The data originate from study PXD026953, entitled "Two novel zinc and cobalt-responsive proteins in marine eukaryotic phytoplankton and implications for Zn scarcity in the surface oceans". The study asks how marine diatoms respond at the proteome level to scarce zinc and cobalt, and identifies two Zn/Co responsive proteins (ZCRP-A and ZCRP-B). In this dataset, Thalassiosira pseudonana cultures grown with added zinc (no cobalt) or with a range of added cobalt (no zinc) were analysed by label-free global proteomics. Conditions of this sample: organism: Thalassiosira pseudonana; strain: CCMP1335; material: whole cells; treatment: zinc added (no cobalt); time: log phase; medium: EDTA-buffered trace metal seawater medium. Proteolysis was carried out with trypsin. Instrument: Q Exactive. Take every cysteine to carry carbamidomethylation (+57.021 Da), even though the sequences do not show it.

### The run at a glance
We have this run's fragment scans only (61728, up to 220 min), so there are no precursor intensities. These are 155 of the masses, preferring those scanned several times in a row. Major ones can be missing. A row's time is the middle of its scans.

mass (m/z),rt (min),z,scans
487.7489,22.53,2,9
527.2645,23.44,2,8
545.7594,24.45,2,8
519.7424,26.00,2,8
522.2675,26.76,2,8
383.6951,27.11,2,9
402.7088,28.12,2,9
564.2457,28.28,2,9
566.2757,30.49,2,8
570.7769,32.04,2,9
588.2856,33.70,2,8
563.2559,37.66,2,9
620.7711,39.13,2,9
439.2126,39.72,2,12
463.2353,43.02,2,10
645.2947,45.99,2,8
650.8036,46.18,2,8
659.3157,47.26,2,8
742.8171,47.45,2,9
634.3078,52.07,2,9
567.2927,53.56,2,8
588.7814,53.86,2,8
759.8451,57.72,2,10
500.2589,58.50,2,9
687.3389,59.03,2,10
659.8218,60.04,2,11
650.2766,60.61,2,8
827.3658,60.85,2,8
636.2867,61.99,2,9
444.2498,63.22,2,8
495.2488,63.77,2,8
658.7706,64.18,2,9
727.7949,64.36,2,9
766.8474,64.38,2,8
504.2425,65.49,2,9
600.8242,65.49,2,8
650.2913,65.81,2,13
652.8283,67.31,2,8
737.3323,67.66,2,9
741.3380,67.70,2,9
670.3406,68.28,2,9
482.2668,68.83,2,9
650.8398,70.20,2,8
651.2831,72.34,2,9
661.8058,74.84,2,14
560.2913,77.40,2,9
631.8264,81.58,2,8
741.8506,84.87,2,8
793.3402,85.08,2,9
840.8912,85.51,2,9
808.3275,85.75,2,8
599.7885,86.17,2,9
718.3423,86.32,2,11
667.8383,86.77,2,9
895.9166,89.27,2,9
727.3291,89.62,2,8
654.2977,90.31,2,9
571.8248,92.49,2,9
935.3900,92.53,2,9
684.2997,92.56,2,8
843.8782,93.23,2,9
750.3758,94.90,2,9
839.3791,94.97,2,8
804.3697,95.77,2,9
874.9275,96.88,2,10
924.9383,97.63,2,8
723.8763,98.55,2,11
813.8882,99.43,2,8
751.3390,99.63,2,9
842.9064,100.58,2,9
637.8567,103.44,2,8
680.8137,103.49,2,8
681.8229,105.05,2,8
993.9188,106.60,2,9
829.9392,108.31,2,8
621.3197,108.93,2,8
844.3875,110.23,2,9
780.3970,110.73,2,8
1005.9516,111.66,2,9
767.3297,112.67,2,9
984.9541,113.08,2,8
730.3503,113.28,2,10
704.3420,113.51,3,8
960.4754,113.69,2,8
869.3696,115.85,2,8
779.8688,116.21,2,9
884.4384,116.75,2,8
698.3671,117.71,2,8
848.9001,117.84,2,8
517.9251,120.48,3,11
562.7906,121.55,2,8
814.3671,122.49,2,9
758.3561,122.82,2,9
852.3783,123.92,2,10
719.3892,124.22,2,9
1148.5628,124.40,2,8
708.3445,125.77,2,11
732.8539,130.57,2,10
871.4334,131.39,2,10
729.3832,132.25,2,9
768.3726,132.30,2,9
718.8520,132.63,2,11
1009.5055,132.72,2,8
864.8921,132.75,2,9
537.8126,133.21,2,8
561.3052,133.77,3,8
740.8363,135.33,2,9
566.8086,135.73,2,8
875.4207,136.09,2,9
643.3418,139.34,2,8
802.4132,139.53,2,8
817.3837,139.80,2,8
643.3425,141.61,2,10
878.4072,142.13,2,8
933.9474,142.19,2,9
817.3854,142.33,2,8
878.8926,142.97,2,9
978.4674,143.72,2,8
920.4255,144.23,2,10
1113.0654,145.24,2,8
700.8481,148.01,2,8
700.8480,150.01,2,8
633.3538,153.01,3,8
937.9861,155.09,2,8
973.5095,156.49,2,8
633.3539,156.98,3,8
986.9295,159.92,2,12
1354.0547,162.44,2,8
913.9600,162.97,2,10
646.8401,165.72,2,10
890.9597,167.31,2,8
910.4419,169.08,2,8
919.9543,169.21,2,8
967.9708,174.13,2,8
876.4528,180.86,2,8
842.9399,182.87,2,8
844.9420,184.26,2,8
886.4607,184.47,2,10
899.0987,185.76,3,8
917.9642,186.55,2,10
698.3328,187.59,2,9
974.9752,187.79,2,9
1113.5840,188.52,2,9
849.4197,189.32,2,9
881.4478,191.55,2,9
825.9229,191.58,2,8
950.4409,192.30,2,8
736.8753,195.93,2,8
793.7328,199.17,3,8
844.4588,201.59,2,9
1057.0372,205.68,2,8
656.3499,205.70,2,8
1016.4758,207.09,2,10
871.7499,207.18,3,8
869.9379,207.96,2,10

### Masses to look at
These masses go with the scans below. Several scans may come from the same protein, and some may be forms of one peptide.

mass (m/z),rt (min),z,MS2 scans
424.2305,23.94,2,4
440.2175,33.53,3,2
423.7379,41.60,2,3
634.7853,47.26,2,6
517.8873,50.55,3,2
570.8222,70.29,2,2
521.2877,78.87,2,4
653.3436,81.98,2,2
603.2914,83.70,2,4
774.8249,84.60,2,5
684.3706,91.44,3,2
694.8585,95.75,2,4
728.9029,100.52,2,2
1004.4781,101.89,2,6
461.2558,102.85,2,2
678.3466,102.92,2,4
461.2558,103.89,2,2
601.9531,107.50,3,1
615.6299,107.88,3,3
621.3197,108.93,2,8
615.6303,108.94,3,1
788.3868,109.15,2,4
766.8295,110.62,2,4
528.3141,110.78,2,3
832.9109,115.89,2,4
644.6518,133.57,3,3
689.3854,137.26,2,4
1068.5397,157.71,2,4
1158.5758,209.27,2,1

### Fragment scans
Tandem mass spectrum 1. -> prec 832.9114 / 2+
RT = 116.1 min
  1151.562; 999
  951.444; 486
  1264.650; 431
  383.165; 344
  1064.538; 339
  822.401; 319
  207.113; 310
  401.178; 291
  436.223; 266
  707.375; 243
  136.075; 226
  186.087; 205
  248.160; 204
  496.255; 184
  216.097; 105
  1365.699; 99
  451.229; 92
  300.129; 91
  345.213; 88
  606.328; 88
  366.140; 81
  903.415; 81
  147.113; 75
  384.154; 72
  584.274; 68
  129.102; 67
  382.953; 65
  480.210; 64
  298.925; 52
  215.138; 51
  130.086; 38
Peak annotations:
147.113  y1+ +K
248.160  y2+ +T
436.223  y4+ +GM
606.328  y6+ +GI
707.375  y7+ +T
822.401  y8+ +D
951.444  y9+ +E
1064.538  y10+ +I
1151.562  y11+ +S
1264.650  y12+ +L
1365.699  y13+ +T
186.087  b2+ +AN
300.129  b3+ +N
401.178  b4+ +T
129.102  y1-H2O+
130.086  y1-NH3+
383.165  b4-H2O+
384.154  b4-NH3+
496.255  b5-H2O+
584.274  b6-NH3+
215.138  TL internal
216.097  NT internal
Ranking:
1. ANNTLSIEDTGIGMTK | 0.99

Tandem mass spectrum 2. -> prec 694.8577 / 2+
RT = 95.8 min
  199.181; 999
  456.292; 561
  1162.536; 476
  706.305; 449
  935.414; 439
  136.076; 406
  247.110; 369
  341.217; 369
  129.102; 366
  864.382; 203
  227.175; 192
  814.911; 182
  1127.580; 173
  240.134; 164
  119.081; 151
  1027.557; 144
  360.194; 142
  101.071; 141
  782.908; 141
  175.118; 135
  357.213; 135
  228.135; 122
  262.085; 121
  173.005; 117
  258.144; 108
Peak annotations:
706.305  y6+
864.382  y8+ +GT
935.414  y9+ +A
1162.536  y12+ +GGI
227.175  b2+ +II
341.217  b4+ +GG
129.102  y1-H2O+
199.181  a2+
228.135  IGG internal
Ranking:
1. IIGGIAGTPMEDSK | 0.90

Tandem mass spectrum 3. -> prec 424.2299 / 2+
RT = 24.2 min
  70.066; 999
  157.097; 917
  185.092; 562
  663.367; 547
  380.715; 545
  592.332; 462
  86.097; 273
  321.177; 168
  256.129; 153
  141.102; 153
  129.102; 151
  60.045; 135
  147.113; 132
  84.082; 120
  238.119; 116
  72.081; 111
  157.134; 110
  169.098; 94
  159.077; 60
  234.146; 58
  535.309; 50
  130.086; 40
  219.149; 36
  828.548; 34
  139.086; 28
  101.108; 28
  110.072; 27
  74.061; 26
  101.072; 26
Peak annotations:
147.113  y1+ +K
234.146  y2+ +S
321.177  y3+ +S
535.309  y5+ +TL
592.332  y6+ +G
663.367  y7+ +A
380.715  y8++ +P
185.092  b2+ +SP
256.129  b3+ +A
129.102  y1-H2O+
130.086  y1-NH3+
238.119  b3-H2O+
60.045  a1+
157.097  a2+
141.102  PA-CO internal
159.077  GT internal
169.098  PA internal
70.066  P immonium
74.061  T immonium
84.082  K-NH3 immonium
86.097  L/I immonium
101.108  K immonium
Ranking:
1. SPAGTLSSK | 0.99

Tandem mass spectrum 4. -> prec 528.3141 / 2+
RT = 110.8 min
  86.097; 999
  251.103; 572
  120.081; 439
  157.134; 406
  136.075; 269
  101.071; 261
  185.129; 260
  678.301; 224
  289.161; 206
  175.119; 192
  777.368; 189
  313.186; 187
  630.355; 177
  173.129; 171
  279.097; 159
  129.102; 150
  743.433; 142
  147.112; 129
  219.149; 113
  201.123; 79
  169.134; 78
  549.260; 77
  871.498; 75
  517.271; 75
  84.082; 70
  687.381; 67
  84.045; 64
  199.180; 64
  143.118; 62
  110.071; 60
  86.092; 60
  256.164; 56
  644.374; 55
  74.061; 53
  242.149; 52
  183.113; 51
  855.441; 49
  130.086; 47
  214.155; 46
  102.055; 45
Peak annotations:
175.119  y1+ +R
289.161  y2+ +N
517.271  y4+ +LD
630.355  y5+ +I
743.433  y6+ +I
871.498  y7+ +Q
185.129  b2+ +AL
313.186  b3+ +Q
157.134  a2+
214.155  LQ-CO internal
242.149  LQ internal
84.045  Q-NH3 immonium
86.097  L/I immonium
101.071  Q immonium
Ranking:
1. ALQIILDNR | 0.99

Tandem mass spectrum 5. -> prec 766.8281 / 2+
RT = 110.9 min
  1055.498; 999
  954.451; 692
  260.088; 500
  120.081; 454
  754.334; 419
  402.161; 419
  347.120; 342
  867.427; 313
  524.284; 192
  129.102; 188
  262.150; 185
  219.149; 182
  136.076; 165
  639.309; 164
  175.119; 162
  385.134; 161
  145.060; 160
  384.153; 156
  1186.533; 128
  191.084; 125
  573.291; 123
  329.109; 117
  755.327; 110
Peak annotations:
175.119  y1+ +R
262.150  y2+ +S
524.284  y4+ +YV
639.309  y5+ +D
754.334  y6+ +D
867.427  y7+ +L
954.451  y8+ +S
1055.498  y9+ +T
1186.533  y10+ +M
145.060  b2+ +SG
260.088  b3+ +D
347.120  b4+ +S
329.109  b4-H2O+
136.076  Y immonium
Ranking:
1. SGDSMTSLDDYVSR | 0.99

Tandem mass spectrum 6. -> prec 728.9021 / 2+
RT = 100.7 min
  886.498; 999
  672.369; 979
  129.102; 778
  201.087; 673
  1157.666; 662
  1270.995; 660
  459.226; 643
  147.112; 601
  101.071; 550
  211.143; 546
Peak annotations:
147.112  y1+ +K
886.498  y8+
1157.666  y11+ +TGI
201.087  b2+ +AE
672.369  b7+
129.102  y1-H2O+
101.071  Q immonium
Ranking:
1. AEVTGITLSPNQVK | 0.90

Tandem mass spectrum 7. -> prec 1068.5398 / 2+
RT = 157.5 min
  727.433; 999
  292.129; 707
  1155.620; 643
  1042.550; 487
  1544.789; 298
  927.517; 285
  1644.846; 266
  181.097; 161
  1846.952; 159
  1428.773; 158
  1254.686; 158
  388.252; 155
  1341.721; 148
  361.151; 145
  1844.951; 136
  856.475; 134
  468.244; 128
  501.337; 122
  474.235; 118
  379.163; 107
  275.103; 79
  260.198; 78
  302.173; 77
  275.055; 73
Peak annotations:
260.198  y2+ +IK
388.252  y3+ +Q
501.337  y4+ +L
727.433  y6+ +PE
856.475  y7+ +E
927.517  y8+ +A
1042.550  y9+ +D
1155.620  y10+ +L
1254.686  y11+ +V
1341.721  y12+ +S
1428.773  y13+ +S
1644.846  y15+ +TD
1844.951  y17+ +SL
292.129  b2+ +YQ
379.163  b3+ +S
275.103  b2-NH3+
361.151  b3-H2O+
474.235  b4-H2O+
302.173  SLT internal
468.244  PELQ internal
Ranking:
1. YQSLTDSSVLDAEPELQIK | 0.99

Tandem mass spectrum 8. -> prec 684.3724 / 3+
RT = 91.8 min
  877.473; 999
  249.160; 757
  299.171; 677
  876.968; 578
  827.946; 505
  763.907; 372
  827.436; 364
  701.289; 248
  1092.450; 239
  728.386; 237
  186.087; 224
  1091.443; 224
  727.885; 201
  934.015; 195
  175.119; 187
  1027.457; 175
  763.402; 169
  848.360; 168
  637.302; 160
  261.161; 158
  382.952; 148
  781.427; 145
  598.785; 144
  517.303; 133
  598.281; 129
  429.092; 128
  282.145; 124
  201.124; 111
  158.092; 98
Peak annotations:
175.119  y1+ +R
517.303  y4+ +QTI
727.885  y13++
763.402  y14++ +A
827.436  y15++ +Q
876.968  y16++ +V
186.087  b2+ +NA
299.171  b3+ +I
282.145  b3-NH3+
158.092  a2+
728.386  y13++ iso1
877.473  y16++ iso1
Ranking:
1. NAIVQASSPELGNRPQTIR | 0.90

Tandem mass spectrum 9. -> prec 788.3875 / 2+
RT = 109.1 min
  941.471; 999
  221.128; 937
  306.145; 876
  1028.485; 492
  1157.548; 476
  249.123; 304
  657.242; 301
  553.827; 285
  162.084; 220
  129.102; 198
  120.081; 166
Peak annotations:
941.471  y8+
1028.485  y9+ +S
1157.548  y10+ +E
249.123  b2+ +TF
306.145  b3+ +G
221.128  a2+
120.081  F immonium
Ranking:
1. TFGIESPENPDTIR | 0.90

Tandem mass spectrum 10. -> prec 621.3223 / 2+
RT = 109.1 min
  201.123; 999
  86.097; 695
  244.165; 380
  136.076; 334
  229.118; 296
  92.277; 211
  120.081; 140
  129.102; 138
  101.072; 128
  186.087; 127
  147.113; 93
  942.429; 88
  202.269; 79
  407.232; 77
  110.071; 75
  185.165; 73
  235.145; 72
Peak annotations:
147.113  y1+ +K
244.165  y2+ +P
407.232  y3+ +Y
229.118  b2+ +DL
129.102  y1-H2O+
201.123  a2+
86.097  L/I immonium
101.072  Q immonium
136.076  Y immonium
Ranking:
1. DLQTTLYYPK | 0.90

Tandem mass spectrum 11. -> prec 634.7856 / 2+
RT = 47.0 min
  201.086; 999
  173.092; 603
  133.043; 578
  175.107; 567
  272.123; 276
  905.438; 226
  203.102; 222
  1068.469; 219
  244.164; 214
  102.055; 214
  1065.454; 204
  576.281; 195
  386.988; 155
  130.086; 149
Peak annotations:
244.164  y2+ +PK
576.281  y5+ +TAC
905.438  y8+ +SEI
1065.454  y9+ +C
203.102  b2+ +TT
130.086  y1-NH3+
175.107  a2+
102.055  E immonium
133.043  C(cam) immonium
Ranking:
1. TTCSEITACPK as its M+1 isotope | 0.90

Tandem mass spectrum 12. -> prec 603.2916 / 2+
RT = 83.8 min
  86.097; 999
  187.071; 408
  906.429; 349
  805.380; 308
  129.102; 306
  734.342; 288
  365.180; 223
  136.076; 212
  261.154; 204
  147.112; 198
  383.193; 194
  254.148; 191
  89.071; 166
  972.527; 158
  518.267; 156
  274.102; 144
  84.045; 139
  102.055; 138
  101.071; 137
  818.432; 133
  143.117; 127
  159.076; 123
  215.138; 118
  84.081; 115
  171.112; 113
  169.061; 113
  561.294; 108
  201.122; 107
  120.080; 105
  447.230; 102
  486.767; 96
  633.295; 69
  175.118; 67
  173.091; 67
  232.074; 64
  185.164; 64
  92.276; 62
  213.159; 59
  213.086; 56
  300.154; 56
Peak annotations:
147.112  y1+ +K
261.154  y2+ +N
447.230  y3+ +W
518.267  y4+ +A
633.295  y5+ +D
734.342  y6+ +T
805.380  y7+ +A
906.429  y8+ +T
187.071  b2+ +EG
300.154  b3+ +L
129.102  y1-H2O+
169.061  b2-H2O+
383.193  b4-H2O+
102.055  a1+
159.076  a2+
143.117  GL-CO internal
171.112  GL internal
173.091  TA internal
215.138  LT internal
84.045  E-H2O immonium
84.081  K-NH3 immonium
86.097  L/I immonium
Ranking:
1. EGLTATDAWNK | 0.99

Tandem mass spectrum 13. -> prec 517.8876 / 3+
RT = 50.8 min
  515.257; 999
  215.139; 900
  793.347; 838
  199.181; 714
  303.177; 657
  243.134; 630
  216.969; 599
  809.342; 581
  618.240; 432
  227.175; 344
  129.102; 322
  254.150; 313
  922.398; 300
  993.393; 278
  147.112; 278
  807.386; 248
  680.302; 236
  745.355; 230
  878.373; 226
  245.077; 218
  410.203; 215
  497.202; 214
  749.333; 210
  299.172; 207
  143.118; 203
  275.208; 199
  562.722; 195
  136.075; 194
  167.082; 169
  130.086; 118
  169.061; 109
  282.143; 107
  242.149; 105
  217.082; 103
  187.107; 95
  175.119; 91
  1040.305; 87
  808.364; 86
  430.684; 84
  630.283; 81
Peak annotations:
147.112  y1+ +K
275.208  y2+ +K
749.333  y6+
878.373  y7+ +E
993.393  y8+ +D
497.202  y8++
562.722  y9++ +M
129.102  y1-H2O+
130.086  y1-NH3+
430.684  y7-H2O++
618.240  y10-NH3++
169.061  b2-H2O+
282.143  b3-H2O+
410.203  b4-H2O+
299.172  GLQ internal
Ranking:
1. EGLQMDEDDDEKK | 0.99

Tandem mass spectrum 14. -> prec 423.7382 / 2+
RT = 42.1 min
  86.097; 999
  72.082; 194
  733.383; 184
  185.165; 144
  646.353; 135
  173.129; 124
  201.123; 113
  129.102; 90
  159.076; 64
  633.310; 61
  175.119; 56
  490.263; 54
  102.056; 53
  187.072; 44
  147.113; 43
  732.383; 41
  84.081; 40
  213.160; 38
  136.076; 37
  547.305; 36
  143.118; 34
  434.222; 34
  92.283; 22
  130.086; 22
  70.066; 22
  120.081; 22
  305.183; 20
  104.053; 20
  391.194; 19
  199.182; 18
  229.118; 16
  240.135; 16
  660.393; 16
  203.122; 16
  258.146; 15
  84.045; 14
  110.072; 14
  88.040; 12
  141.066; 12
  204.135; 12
Peak annotations:
175.119  y1+ +R
391.194  y3+ +SE
490.263  y4+ +V
646.353  y6+ +GV
733.383  y7+ +S
201.123  b2+ +IS
258.146  b3+ +G
240.135  b3-H2O+
173.129  a2+
72.082  V immonium
84.045  E-H2O immonium
86.097  L/I immonium
102.056  E immonium
Ranking:
1. ISGVVSER | 0.98

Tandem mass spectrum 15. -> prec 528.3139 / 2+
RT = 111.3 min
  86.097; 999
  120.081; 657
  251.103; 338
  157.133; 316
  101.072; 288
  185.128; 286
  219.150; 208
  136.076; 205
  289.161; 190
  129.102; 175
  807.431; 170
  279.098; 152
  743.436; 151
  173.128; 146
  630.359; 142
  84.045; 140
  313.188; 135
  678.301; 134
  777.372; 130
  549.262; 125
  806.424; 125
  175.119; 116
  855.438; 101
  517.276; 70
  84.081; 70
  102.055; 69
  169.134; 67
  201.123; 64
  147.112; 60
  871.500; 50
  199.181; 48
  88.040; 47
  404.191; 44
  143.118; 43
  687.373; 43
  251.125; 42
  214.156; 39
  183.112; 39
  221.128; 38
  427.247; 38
The same precursor as scan 4. Recurring here: scan 4's b2+, b3+, y1+, y2+, y4+, y5+, y6+ and y7+.
Peak annotations:
175.119  y1+ +R
289.161  y2+ +N
404.191  y3+ +D
517.276  y4+ +L
630.359  y5+ +I
743.436  y6+ +I
871.500  y7+ +Q
185.128  b2+ +AL
313.188  b3+ +Q
427.247  y7-H2O++
157.133  a2+
84.045  Q-NH3 immonium
86.097  L/I immonium
88.040  D immonium
101.072  Q immonium
Ranking:
1. ALQIILDNR | 0.99

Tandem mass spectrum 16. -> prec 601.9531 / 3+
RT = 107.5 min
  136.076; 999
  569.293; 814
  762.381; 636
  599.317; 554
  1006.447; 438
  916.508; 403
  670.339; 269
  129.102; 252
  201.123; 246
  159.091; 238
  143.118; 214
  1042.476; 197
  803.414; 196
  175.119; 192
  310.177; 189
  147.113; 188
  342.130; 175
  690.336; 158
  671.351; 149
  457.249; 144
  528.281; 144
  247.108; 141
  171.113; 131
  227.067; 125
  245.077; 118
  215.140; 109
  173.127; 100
Peak annotations:
147.113  y1+ +K
310.177  y2+ +Y
457.249  y3+ +F
528.281  y4+ +A
599.317  y5+ +A
762.381  y6+ +Y
1006.447  y8+ +DE
569.293  b5+
670.339  b6+ +T
1042.476  b9+ +QDE
129.102  y1-H2O+
173.127  VT-CO internal
201.123  VT internal
227.067  ED-H2O internal
245.077  ED internal
342.130  PED internal
136.076  Y immonium
Ranking:
1. KPEDVTQDEYAAFYK | 0.99

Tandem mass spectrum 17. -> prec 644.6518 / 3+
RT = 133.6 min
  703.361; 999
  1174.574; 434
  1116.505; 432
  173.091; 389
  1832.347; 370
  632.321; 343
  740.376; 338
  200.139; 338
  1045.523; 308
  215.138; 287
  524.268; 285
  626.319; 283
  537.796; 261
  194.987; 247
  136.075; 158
Peak annotations:
632.321  y6+
703.361  y7+ +A
1045.523  y10+ +NDI
626.319  b6+
740.376  b7+ +N
1116.505  b10+ +FND
200.139  y2-H2O+
1174.574  y11-H2O+
Ranking:
1. RPDTGVNFNDIAGIDEAK | 0.90

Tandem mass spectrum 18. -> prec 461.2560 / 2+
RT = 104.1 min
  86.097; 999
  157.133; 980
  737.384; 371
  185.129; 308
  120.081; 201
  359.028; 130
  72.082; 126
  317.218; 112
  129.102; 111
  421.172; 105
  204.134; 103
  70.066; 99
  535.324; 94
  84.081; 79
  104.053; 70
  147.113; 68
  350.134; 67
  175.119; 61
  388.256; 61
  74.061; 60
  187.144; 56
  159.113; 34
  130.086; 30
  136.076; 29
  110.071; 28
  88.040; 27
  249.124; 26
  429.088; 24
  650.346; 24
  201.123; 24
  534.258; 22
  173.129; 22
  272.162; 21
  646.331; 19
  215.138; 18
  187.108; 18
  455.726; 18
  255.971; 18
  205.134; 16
Peak annotations:
147.113  y1+ +K
204.134  y2+ +G
317.218  y3+ +L
388.256  y4+ +A
535.324  y5+ +F
650.346  y6+ +D
737.384  y7+ +S
185.129  b2+ +AL
272.162  b3+ +S
534.258  b5+ +DF
129.102  y1-H2O+
130.086  y1-NH3+
187.108  y2-NH3+
157.133  a2+
173.129  LS-CO internal
201.123  LS internal
350.134  SDF internal
421.172  SDFA internal
84.081  K-NH3 immonium
86.097  L/I immonium
88.040  D immonium
120.081  F immonium
Ranking:
1. ALSDFALGK | 0.99

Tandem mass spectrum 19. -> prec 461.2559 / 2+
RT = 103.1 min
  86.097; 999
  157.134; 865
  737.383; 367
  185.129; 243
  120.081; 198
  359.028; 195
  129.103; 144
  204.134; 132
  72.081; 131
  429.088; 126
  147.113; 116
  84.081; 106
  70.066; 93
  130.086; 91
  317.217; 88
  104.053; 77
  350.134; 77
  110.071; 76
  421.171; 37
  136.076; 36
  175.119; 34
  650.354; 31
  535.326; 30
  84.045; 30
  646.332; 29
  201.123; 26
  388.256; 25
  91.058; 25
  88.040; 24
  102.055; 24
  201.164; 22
Same precursor as scan 18. The peaks in common include scan 18's b2+, y1+, y2+, y3+, y4+, y5+, y6+ and y7+.
Peak annotations:
147.113  y1+ +K
204.134  y2+ +G
317.217  y3+ +L
388.256  y4+ +A
535.326  y5+ +F
650.354  y6+ +D
737.383  y7+ +S
185.129  b2+ +AL
129.103  y1-H2O+
130.086  y1-NH3+
157.134  a2+
201.123  LS internal
350.134  SDF internal
421.171  SDFA internal
84.081  K-NH3 immonium
86.097  L/I immonium
88.040  D immonium
120.081  F immonium
Ranking:
1. ALSDFALGK | 0.99

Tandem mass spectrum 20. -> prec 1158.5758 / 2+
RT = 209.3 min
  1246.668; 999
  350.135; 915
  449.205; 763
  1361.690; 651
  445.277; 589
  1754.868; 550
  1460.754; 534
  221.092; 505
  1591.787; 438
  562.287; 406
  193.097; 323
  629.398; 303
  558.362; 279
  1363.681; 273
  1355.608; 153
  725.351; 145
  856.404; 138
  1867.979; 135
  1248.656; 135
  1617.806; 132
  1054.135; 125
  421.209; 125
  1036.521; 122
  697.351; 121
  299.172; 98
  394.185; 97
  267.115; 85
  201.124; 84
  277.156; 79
Peak annotations:
445.277  y4+
558.362  y5+ +I
629.398  y6+ +A
1246.668  y11+
1361.690  y12+ +D
1460.754  y13+ +V
1754.868  y15+ +YM
221.092  b2+ +GY
350.135  b3+ +E
449.205  b4+ +V
562.287  b5+ +I
725.351  b6+ +Y
193.097  a2+
421.209  a4+
697.351  a6+
277.156  IY internal
299.172  IGQ internal
Ranking:
1. GYEVIYMVDPIDEYAIGQLK | 0.99

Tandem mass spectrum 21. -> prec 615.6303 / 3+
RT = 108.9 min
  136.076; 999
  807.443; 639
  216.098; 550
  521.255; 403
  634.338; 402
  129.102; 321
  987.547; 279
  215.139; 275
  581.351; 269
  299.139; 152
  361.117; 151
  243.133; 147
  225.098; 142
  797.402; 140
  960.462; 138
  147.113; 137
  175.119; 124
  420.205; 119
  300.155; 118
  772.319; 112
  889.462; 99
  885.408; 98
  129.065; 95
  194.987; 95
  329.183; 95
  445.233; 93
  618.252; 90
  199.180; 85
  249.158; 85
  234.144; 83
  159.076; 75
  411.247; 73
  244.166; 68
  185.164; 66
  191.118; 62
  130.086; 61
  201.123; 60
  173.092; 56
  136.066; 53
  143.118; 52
Peak annotations:
147.113  y1+ +K
234.144  y2+ +S
420.205  y4+ +GE
521.255  y5+ +T
634.338  y6+ +I
797.402  y7+ +Y
960.462  y8+ +Y
618.252  b5+
772.319  b7+ +PG
885.408  b8+ +I
129.102  y1-H2O+
130.086  y1-NH3+
173.092  y3-H2O++
136.076  Y immonium
Ranking:
1. MDDKQPGIYYITGESK | 0.99

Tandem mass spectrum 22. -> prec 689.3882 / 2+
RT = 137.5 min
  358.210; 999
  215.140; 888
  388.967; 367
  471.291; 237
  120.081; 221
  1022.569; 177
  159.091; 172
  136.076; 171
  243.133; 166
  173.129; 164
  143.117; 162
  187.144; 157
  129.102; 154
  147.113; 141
Peak annotations:
147.113  y1+ +K
358.210  y3+ +PN
471.291  y4+ +L
1022.569  y9+
243.133  b2+ +EL
129.102  y1-H2O+
215.140  a2+
136.076  Y immonium
Ranking:
1. ELLSSYTILPNK | 0.90

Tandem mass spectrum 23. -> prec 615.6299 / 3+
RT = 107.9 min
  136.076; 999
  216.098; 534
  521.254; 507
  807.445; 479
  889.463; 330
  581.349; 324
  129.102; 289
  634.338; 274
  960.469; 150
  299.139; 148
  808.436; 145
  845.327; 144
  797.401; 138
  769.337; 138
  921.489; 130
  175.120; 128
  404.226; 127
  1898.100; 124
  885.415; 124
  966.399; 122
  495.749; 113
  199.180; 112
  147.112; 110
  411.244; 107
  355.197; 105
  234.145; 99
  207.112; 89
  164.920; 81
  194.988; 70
The same precursor as scan 21. Recurring here: scan 21's b8+, y1+, y2+, y5+, y6+, y7+ and y8+.
Peak annotations:
147.112  y1+ +K
234.145  y2+ +S
521.254  y5+ +TGE
634.338  y6+ +I
797.401  y7+ +Y
960.469  y8+ +Y
885.415  b8+
129.102  y1-H2O+
136.076  Y immonium
Ranking:
1. MDDKQPGIYYITGESK | 0.90

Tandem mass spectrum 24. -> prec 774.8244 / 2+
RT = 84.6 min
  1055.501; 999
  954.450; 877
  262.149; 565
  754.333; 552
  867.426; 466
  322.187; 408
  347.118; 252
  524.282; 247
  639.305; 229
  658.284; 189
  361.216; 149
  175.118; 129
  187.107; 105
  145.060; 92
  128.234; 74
Compared with scan 5, the neutral mass is about 15.99 Da heavier. Shared peaks include scan 5's y1+, y2+, y4+, y5+, y6+, y7+, y8+ and y9+.
Peak annotations:
175.118  y1+ +R
262.149  y2+ +S
361.216  y3+ +V
524.282  y4+ +Y
639.305  y5+ +D
754.333  y6+ +D
867.426  y7+ +L
954.450  y8+ +S
1055.501  y9+ +T
145.060  b2+ +SG
347.118  b4+ +DS
187.107  VS internal
Ranking:
1. SGDSM[Oxidation]TSLDDYVSR | 0.99

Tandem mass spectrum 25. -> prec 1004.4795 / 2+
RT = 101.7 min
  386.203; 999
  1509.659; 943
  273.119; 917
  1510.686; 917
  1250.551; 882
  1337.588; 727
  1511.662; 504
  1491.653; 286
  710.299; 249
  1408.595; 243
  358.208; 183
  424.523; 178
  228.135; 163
Peak annotations:
710.299  y6+
1250.551  y11+
1337.588  y12+ +S
1408.595  y13+ +A
1509.659  y14+ +T
273.119  b3+ +SAN
386.203  b4+ +L
1491.653  y14-H2O+
358.208  a4+
228.135  NL internal
Ranking:
1. SANLITASPNETVSNCMAK | 0.90

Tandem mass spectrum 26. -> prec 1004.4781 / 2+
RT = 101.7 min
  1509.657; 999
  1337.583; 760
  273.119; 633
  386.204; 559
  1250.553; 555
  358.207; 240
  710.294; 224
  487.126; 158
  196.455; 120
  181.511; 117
The same precursor as scan 25 and at about the same time. Shared peaks include that scan's b3+, b4+, y6+, y11+, y12+ and y14+.
Peak annotations:
710.294  y6+
1250.553  y11+
1337.583  y12+ +S
1509.657  y14+ +TA
273.119  b3+ +SAN
386.204  b4+ +L
358.207  a4+
Ranking:
1. SANLITASPNETVSNCMAK | 0.90

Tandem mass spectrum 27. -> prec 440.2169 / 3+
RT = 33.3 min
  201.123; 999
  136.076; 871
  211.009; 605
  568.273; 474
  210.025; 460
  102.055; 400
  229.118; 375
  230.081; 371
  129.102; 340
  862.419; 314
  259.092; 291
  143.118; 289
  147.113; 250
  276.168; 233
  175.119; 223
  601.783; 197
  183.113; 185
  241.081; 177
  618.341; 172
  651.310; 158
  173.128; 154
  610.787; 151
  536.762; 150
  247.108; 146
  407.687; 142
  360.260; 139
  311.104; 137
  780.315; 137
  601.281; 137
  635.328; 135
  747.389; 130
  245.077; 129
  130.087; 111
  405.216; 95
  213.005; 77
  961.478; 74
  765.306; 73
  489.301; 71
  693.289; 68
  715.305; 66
Peak annotations:
147.113  y1+ +K
360.260  y3+ +AK[Methyl]
489.301  y4+ +E
618.341  y5+ +E
747.389  y6+ +E
862.419  y7+ +D
961.478  y8+ +V
229.118  b2+ +VE
129.102  y1-H2O+
130.087  y1-NH3+
536.762  y9-H2O++
601.281  y10-H2O++
601.783  y10-NH3++
201.123  a2+
102.055  E immonium
Ranking:
1. VEEVDEEEAK[Methyl]K | 0.85
2. something else | 0.15

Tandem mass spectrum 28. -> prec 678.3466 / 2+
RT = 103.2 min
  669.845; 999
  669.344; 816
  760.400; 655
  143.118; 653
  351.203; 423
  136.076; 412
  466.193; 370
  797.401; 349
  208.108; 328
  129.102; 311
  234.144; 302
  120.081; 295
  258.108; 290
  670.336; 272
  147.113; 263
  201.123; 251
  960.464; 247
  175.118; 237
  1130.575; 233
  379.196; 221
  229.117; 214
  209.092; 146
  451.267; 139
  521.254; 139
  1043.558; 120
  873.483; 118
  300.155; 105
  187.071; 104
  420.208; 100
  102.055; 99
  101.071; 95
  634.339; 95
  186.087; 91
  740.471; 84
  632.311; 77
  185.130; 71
Compared with scan 23, this peptide measures about 489.19 Da lighter. The peaks in common include scan 23's y1+, y2+, y5+, y6+, y7+ and y8+.
Peak annotations:
147.113  y1+ +K
234.144  y2+ +S
420.208  y4+ +GE
521.254  y5+ +T
634.339  y6+ +I
797.401  y7+ +Y
960.464  y8+ +Y
1130.575  y10+ +GI
129.102  y1-H2O+
208.108  b2-H2O+
209.092  b2-NH3+
379.196  b4-NH3+
101.071  a1+
669.344  p-H2O++
187.071  GE internal
102.055  E immonium
136.076  Y immonium
669.845  p-H2O++ iso1
Ranking:
1. QPGIYYITGESK | 0.99

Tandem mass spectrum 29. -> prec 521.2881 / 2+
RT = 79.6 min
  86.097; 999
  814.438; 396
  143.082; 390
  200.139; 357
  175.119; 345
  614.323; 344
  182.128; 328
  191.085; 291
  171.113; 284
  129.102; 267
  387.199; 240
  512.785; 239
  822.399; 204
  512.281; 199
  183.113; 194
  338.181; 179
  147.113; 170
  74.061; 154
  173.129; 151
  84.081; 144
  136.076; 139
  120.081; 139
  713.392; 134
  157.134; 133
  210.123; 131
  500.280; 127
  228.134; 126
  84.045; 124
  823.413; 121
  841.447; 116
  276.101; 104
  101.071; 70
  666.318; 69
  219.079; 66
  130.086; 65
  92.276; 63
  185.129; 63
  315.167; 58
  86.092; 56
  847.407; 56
Peak annotations:
175.119  y1+ +R
387.199  y3+ +PD
500.280  y4+ +L
614.323  y5+ +N
713.392  y6+ +V
814.438  y7+ +T
228.134  b2+ +QV
210.123  b2-H2O+
101.071  a1+
200.139  a2+
512.281  p-H2O++
315.167  TVN internal
74.061  T immonium
84.045  Q-NH3 immonium
86.097  L/I immonium
512.785  p-H2O++ iso1
Ranking:
1. QVTVNLPDR | 0.99

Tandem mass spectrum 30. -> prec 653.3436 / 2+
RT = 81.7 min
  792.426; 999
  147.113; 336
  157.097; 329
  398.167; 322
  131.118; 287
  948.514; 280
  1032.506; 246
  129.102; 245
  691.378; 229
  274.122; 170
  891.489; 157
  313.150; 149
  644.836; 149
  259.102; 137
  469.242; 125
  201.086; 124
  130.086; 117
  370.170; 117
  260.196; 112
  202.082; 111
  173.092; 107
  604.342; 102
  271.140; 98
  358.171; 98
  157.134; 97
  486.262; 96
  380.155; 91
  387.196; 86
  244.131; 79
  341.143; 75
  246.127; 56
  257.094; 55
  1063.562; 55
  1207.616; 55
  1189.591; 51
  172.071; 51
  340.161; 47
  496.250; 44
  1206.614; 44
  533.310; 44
Peak annotations:
147.113  y1+ +K
260.196  y2+ +I
533.310  y4+ +CL
604.342  y5+ +A
691.378  y6+ +S
792.426  y7+ +T
891.489  y8+ +V
948.514  y9+ +G
1206.614  y12+ +GSN
157.097  b2+ +VG
244.131  b3+ +S
358.171  b4+ +N
130.086  y1-NH3+
1189.591  y12-NH3+
340.161  b4-H2O+
341.143  b4-NH3+
398.167  b5-NH3+
496.250  b6-H2O+
129.102  a2+
644.836  p-NH3++
172.071  NG internal
202.082  SN internal
246.127  CL-CO internal
259.102  GSN internal
271.140  NGV internal
274.122  CL internal
1207.616  y12+ iso1
Ranking:
1. VGSNGVTSACLIK | 0.99

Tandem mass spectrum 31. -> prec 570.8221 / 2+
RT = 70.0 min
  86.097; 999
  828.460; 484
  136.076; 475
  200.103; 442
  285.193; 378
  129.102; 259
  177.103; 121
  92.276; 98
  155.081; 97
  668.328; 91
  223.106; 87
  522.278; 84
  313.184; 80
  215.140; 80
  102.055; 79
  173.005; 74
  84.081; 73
Peak annotations: no ion series assigned
Ranking: unknown

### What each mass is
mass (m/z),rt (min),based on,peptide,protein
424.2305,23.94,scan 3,SPAGTLSSK,Uncharacterized protein (B8BQH4)
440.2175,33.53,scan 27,VEEVDEEEAK[Methyl]K,HSP90 family member (B8C637)
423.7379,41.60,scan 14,ISGVVSER,CBS domain-containing protein (B8C203)
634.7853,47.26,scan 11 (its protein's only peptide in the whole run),TTCSEITACPK as its M+1 isotope,PLC-like phosphodiesterase (B8BXT7) (rests on one peptide)
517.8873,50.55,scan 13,EGLQMDEDDDEKK,HSP90 family member (B8C637)
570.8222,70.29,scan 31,not assigned,-
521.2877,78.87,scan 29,QVTVNLPDR,ftsH
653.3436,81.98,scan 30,VGSNGVTSACLIK,Uncharacterized protein (B8BQH4)
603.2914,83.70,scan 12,EGLTATDAWNK,CBS domain-containing protein (B8C203)
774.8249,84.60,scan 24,SGDSM[Oxidation]TSLDDYVSR,HSP90 family member (B8C637)
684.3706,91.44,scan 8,NAIVQASSPELGNRPQTIR,ftsH
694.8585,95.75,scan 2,IIGGIAGTPMEDSK,ftsH
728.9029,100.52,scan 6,AEVTGITLSPNQVK,Sterol-c-methyltransferase (B8CCA1)
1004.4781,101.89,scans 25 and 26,SANLITASPNETVSNCMAK,CBS domain-containing protein (B8C203)
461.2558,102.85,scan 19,ALSDFALGK,CBS domain-containing protein (B8C203)
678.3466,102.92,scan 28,QPGIYYITGESK,HSP90 family member (B8C637)
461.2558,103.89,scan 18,ALSDFALGK,CBS domain-containing protein (B8C203)
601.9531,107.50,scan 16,KPEDVTQDEYAAFYK,HSP90 family member (B8C637)
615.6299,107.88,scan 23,MDDKQPGIYYITGESK,HSP90 family member (B8C637)
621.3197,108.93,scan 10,DLQTTLYYPK,Uncharacterized protein (B8C872)
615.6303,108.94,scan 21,MDDKQPGIYYITGESK,HSP90 family member (B8C637)
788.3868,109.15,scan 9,TFGIESPENPDTIR,ftsH
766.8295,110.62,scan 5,SGDSMTSLDDYVSR,HSP90 family member (B8C637)
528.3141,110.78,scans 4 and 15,ALQIILDNR,ftsH
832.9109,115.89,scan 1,ANNTLSIEDTGIGMTK,HSP90 family member (B8C637)
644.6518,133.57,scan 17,RPDTGVNFNDIAGIDEAK,ftsH
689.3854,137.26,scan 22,ELLSSYTILPNK,ftsH
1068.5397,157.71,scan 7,YQSLTDSSVLDAEPELQIK,HSP90 family member (B8C637)
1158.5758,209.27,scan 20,GYEVIYMVDPIDEYAIGQLK,HSP90 family member (B8C637)

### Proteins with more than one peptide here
- Scans 1, 5, 7, 13, 16, 20, 21, 23, 24, 27 and 28: 9 peptides of HSP90 family member (HSP90_1, B8C637, Thalassiosira pseudonana). These scans cover residues 49-67, 73-88, 237-247, 274-288, 446-475, 491-510 and 523-535 of its 706 residues.
- Scans 2, 4, 8, 9, 15, 17, 22 and 29: 7 peptides of ATP-dependent zinc metalloprotease FtsH (ftsH, A0A8F0WFV0, Thalassiosira pseudonana). These scans cover residues 60-73, 112-130, 210-227, 382-390, 458-471, 625-633 and 656-667 of its 677 residues.
- Scans 3 and 30: 2 peptides of Uncharacterized protein (THAPSDRAFT_25918, B8BQH4, Thalassiosira pseudonana). These scans cover residues 44-52 and 226-238 of its 268 residues.
- Scans 12, 14, 18, 19, 25 and 26: 4 peptides of CBS domain-containing protein (THAPSDRAFT_268840, B8C203, Thalassiosira pseudonana). These scans cover residues 36-46, 86-93, 118-136 and 177-185 of its 192 residues.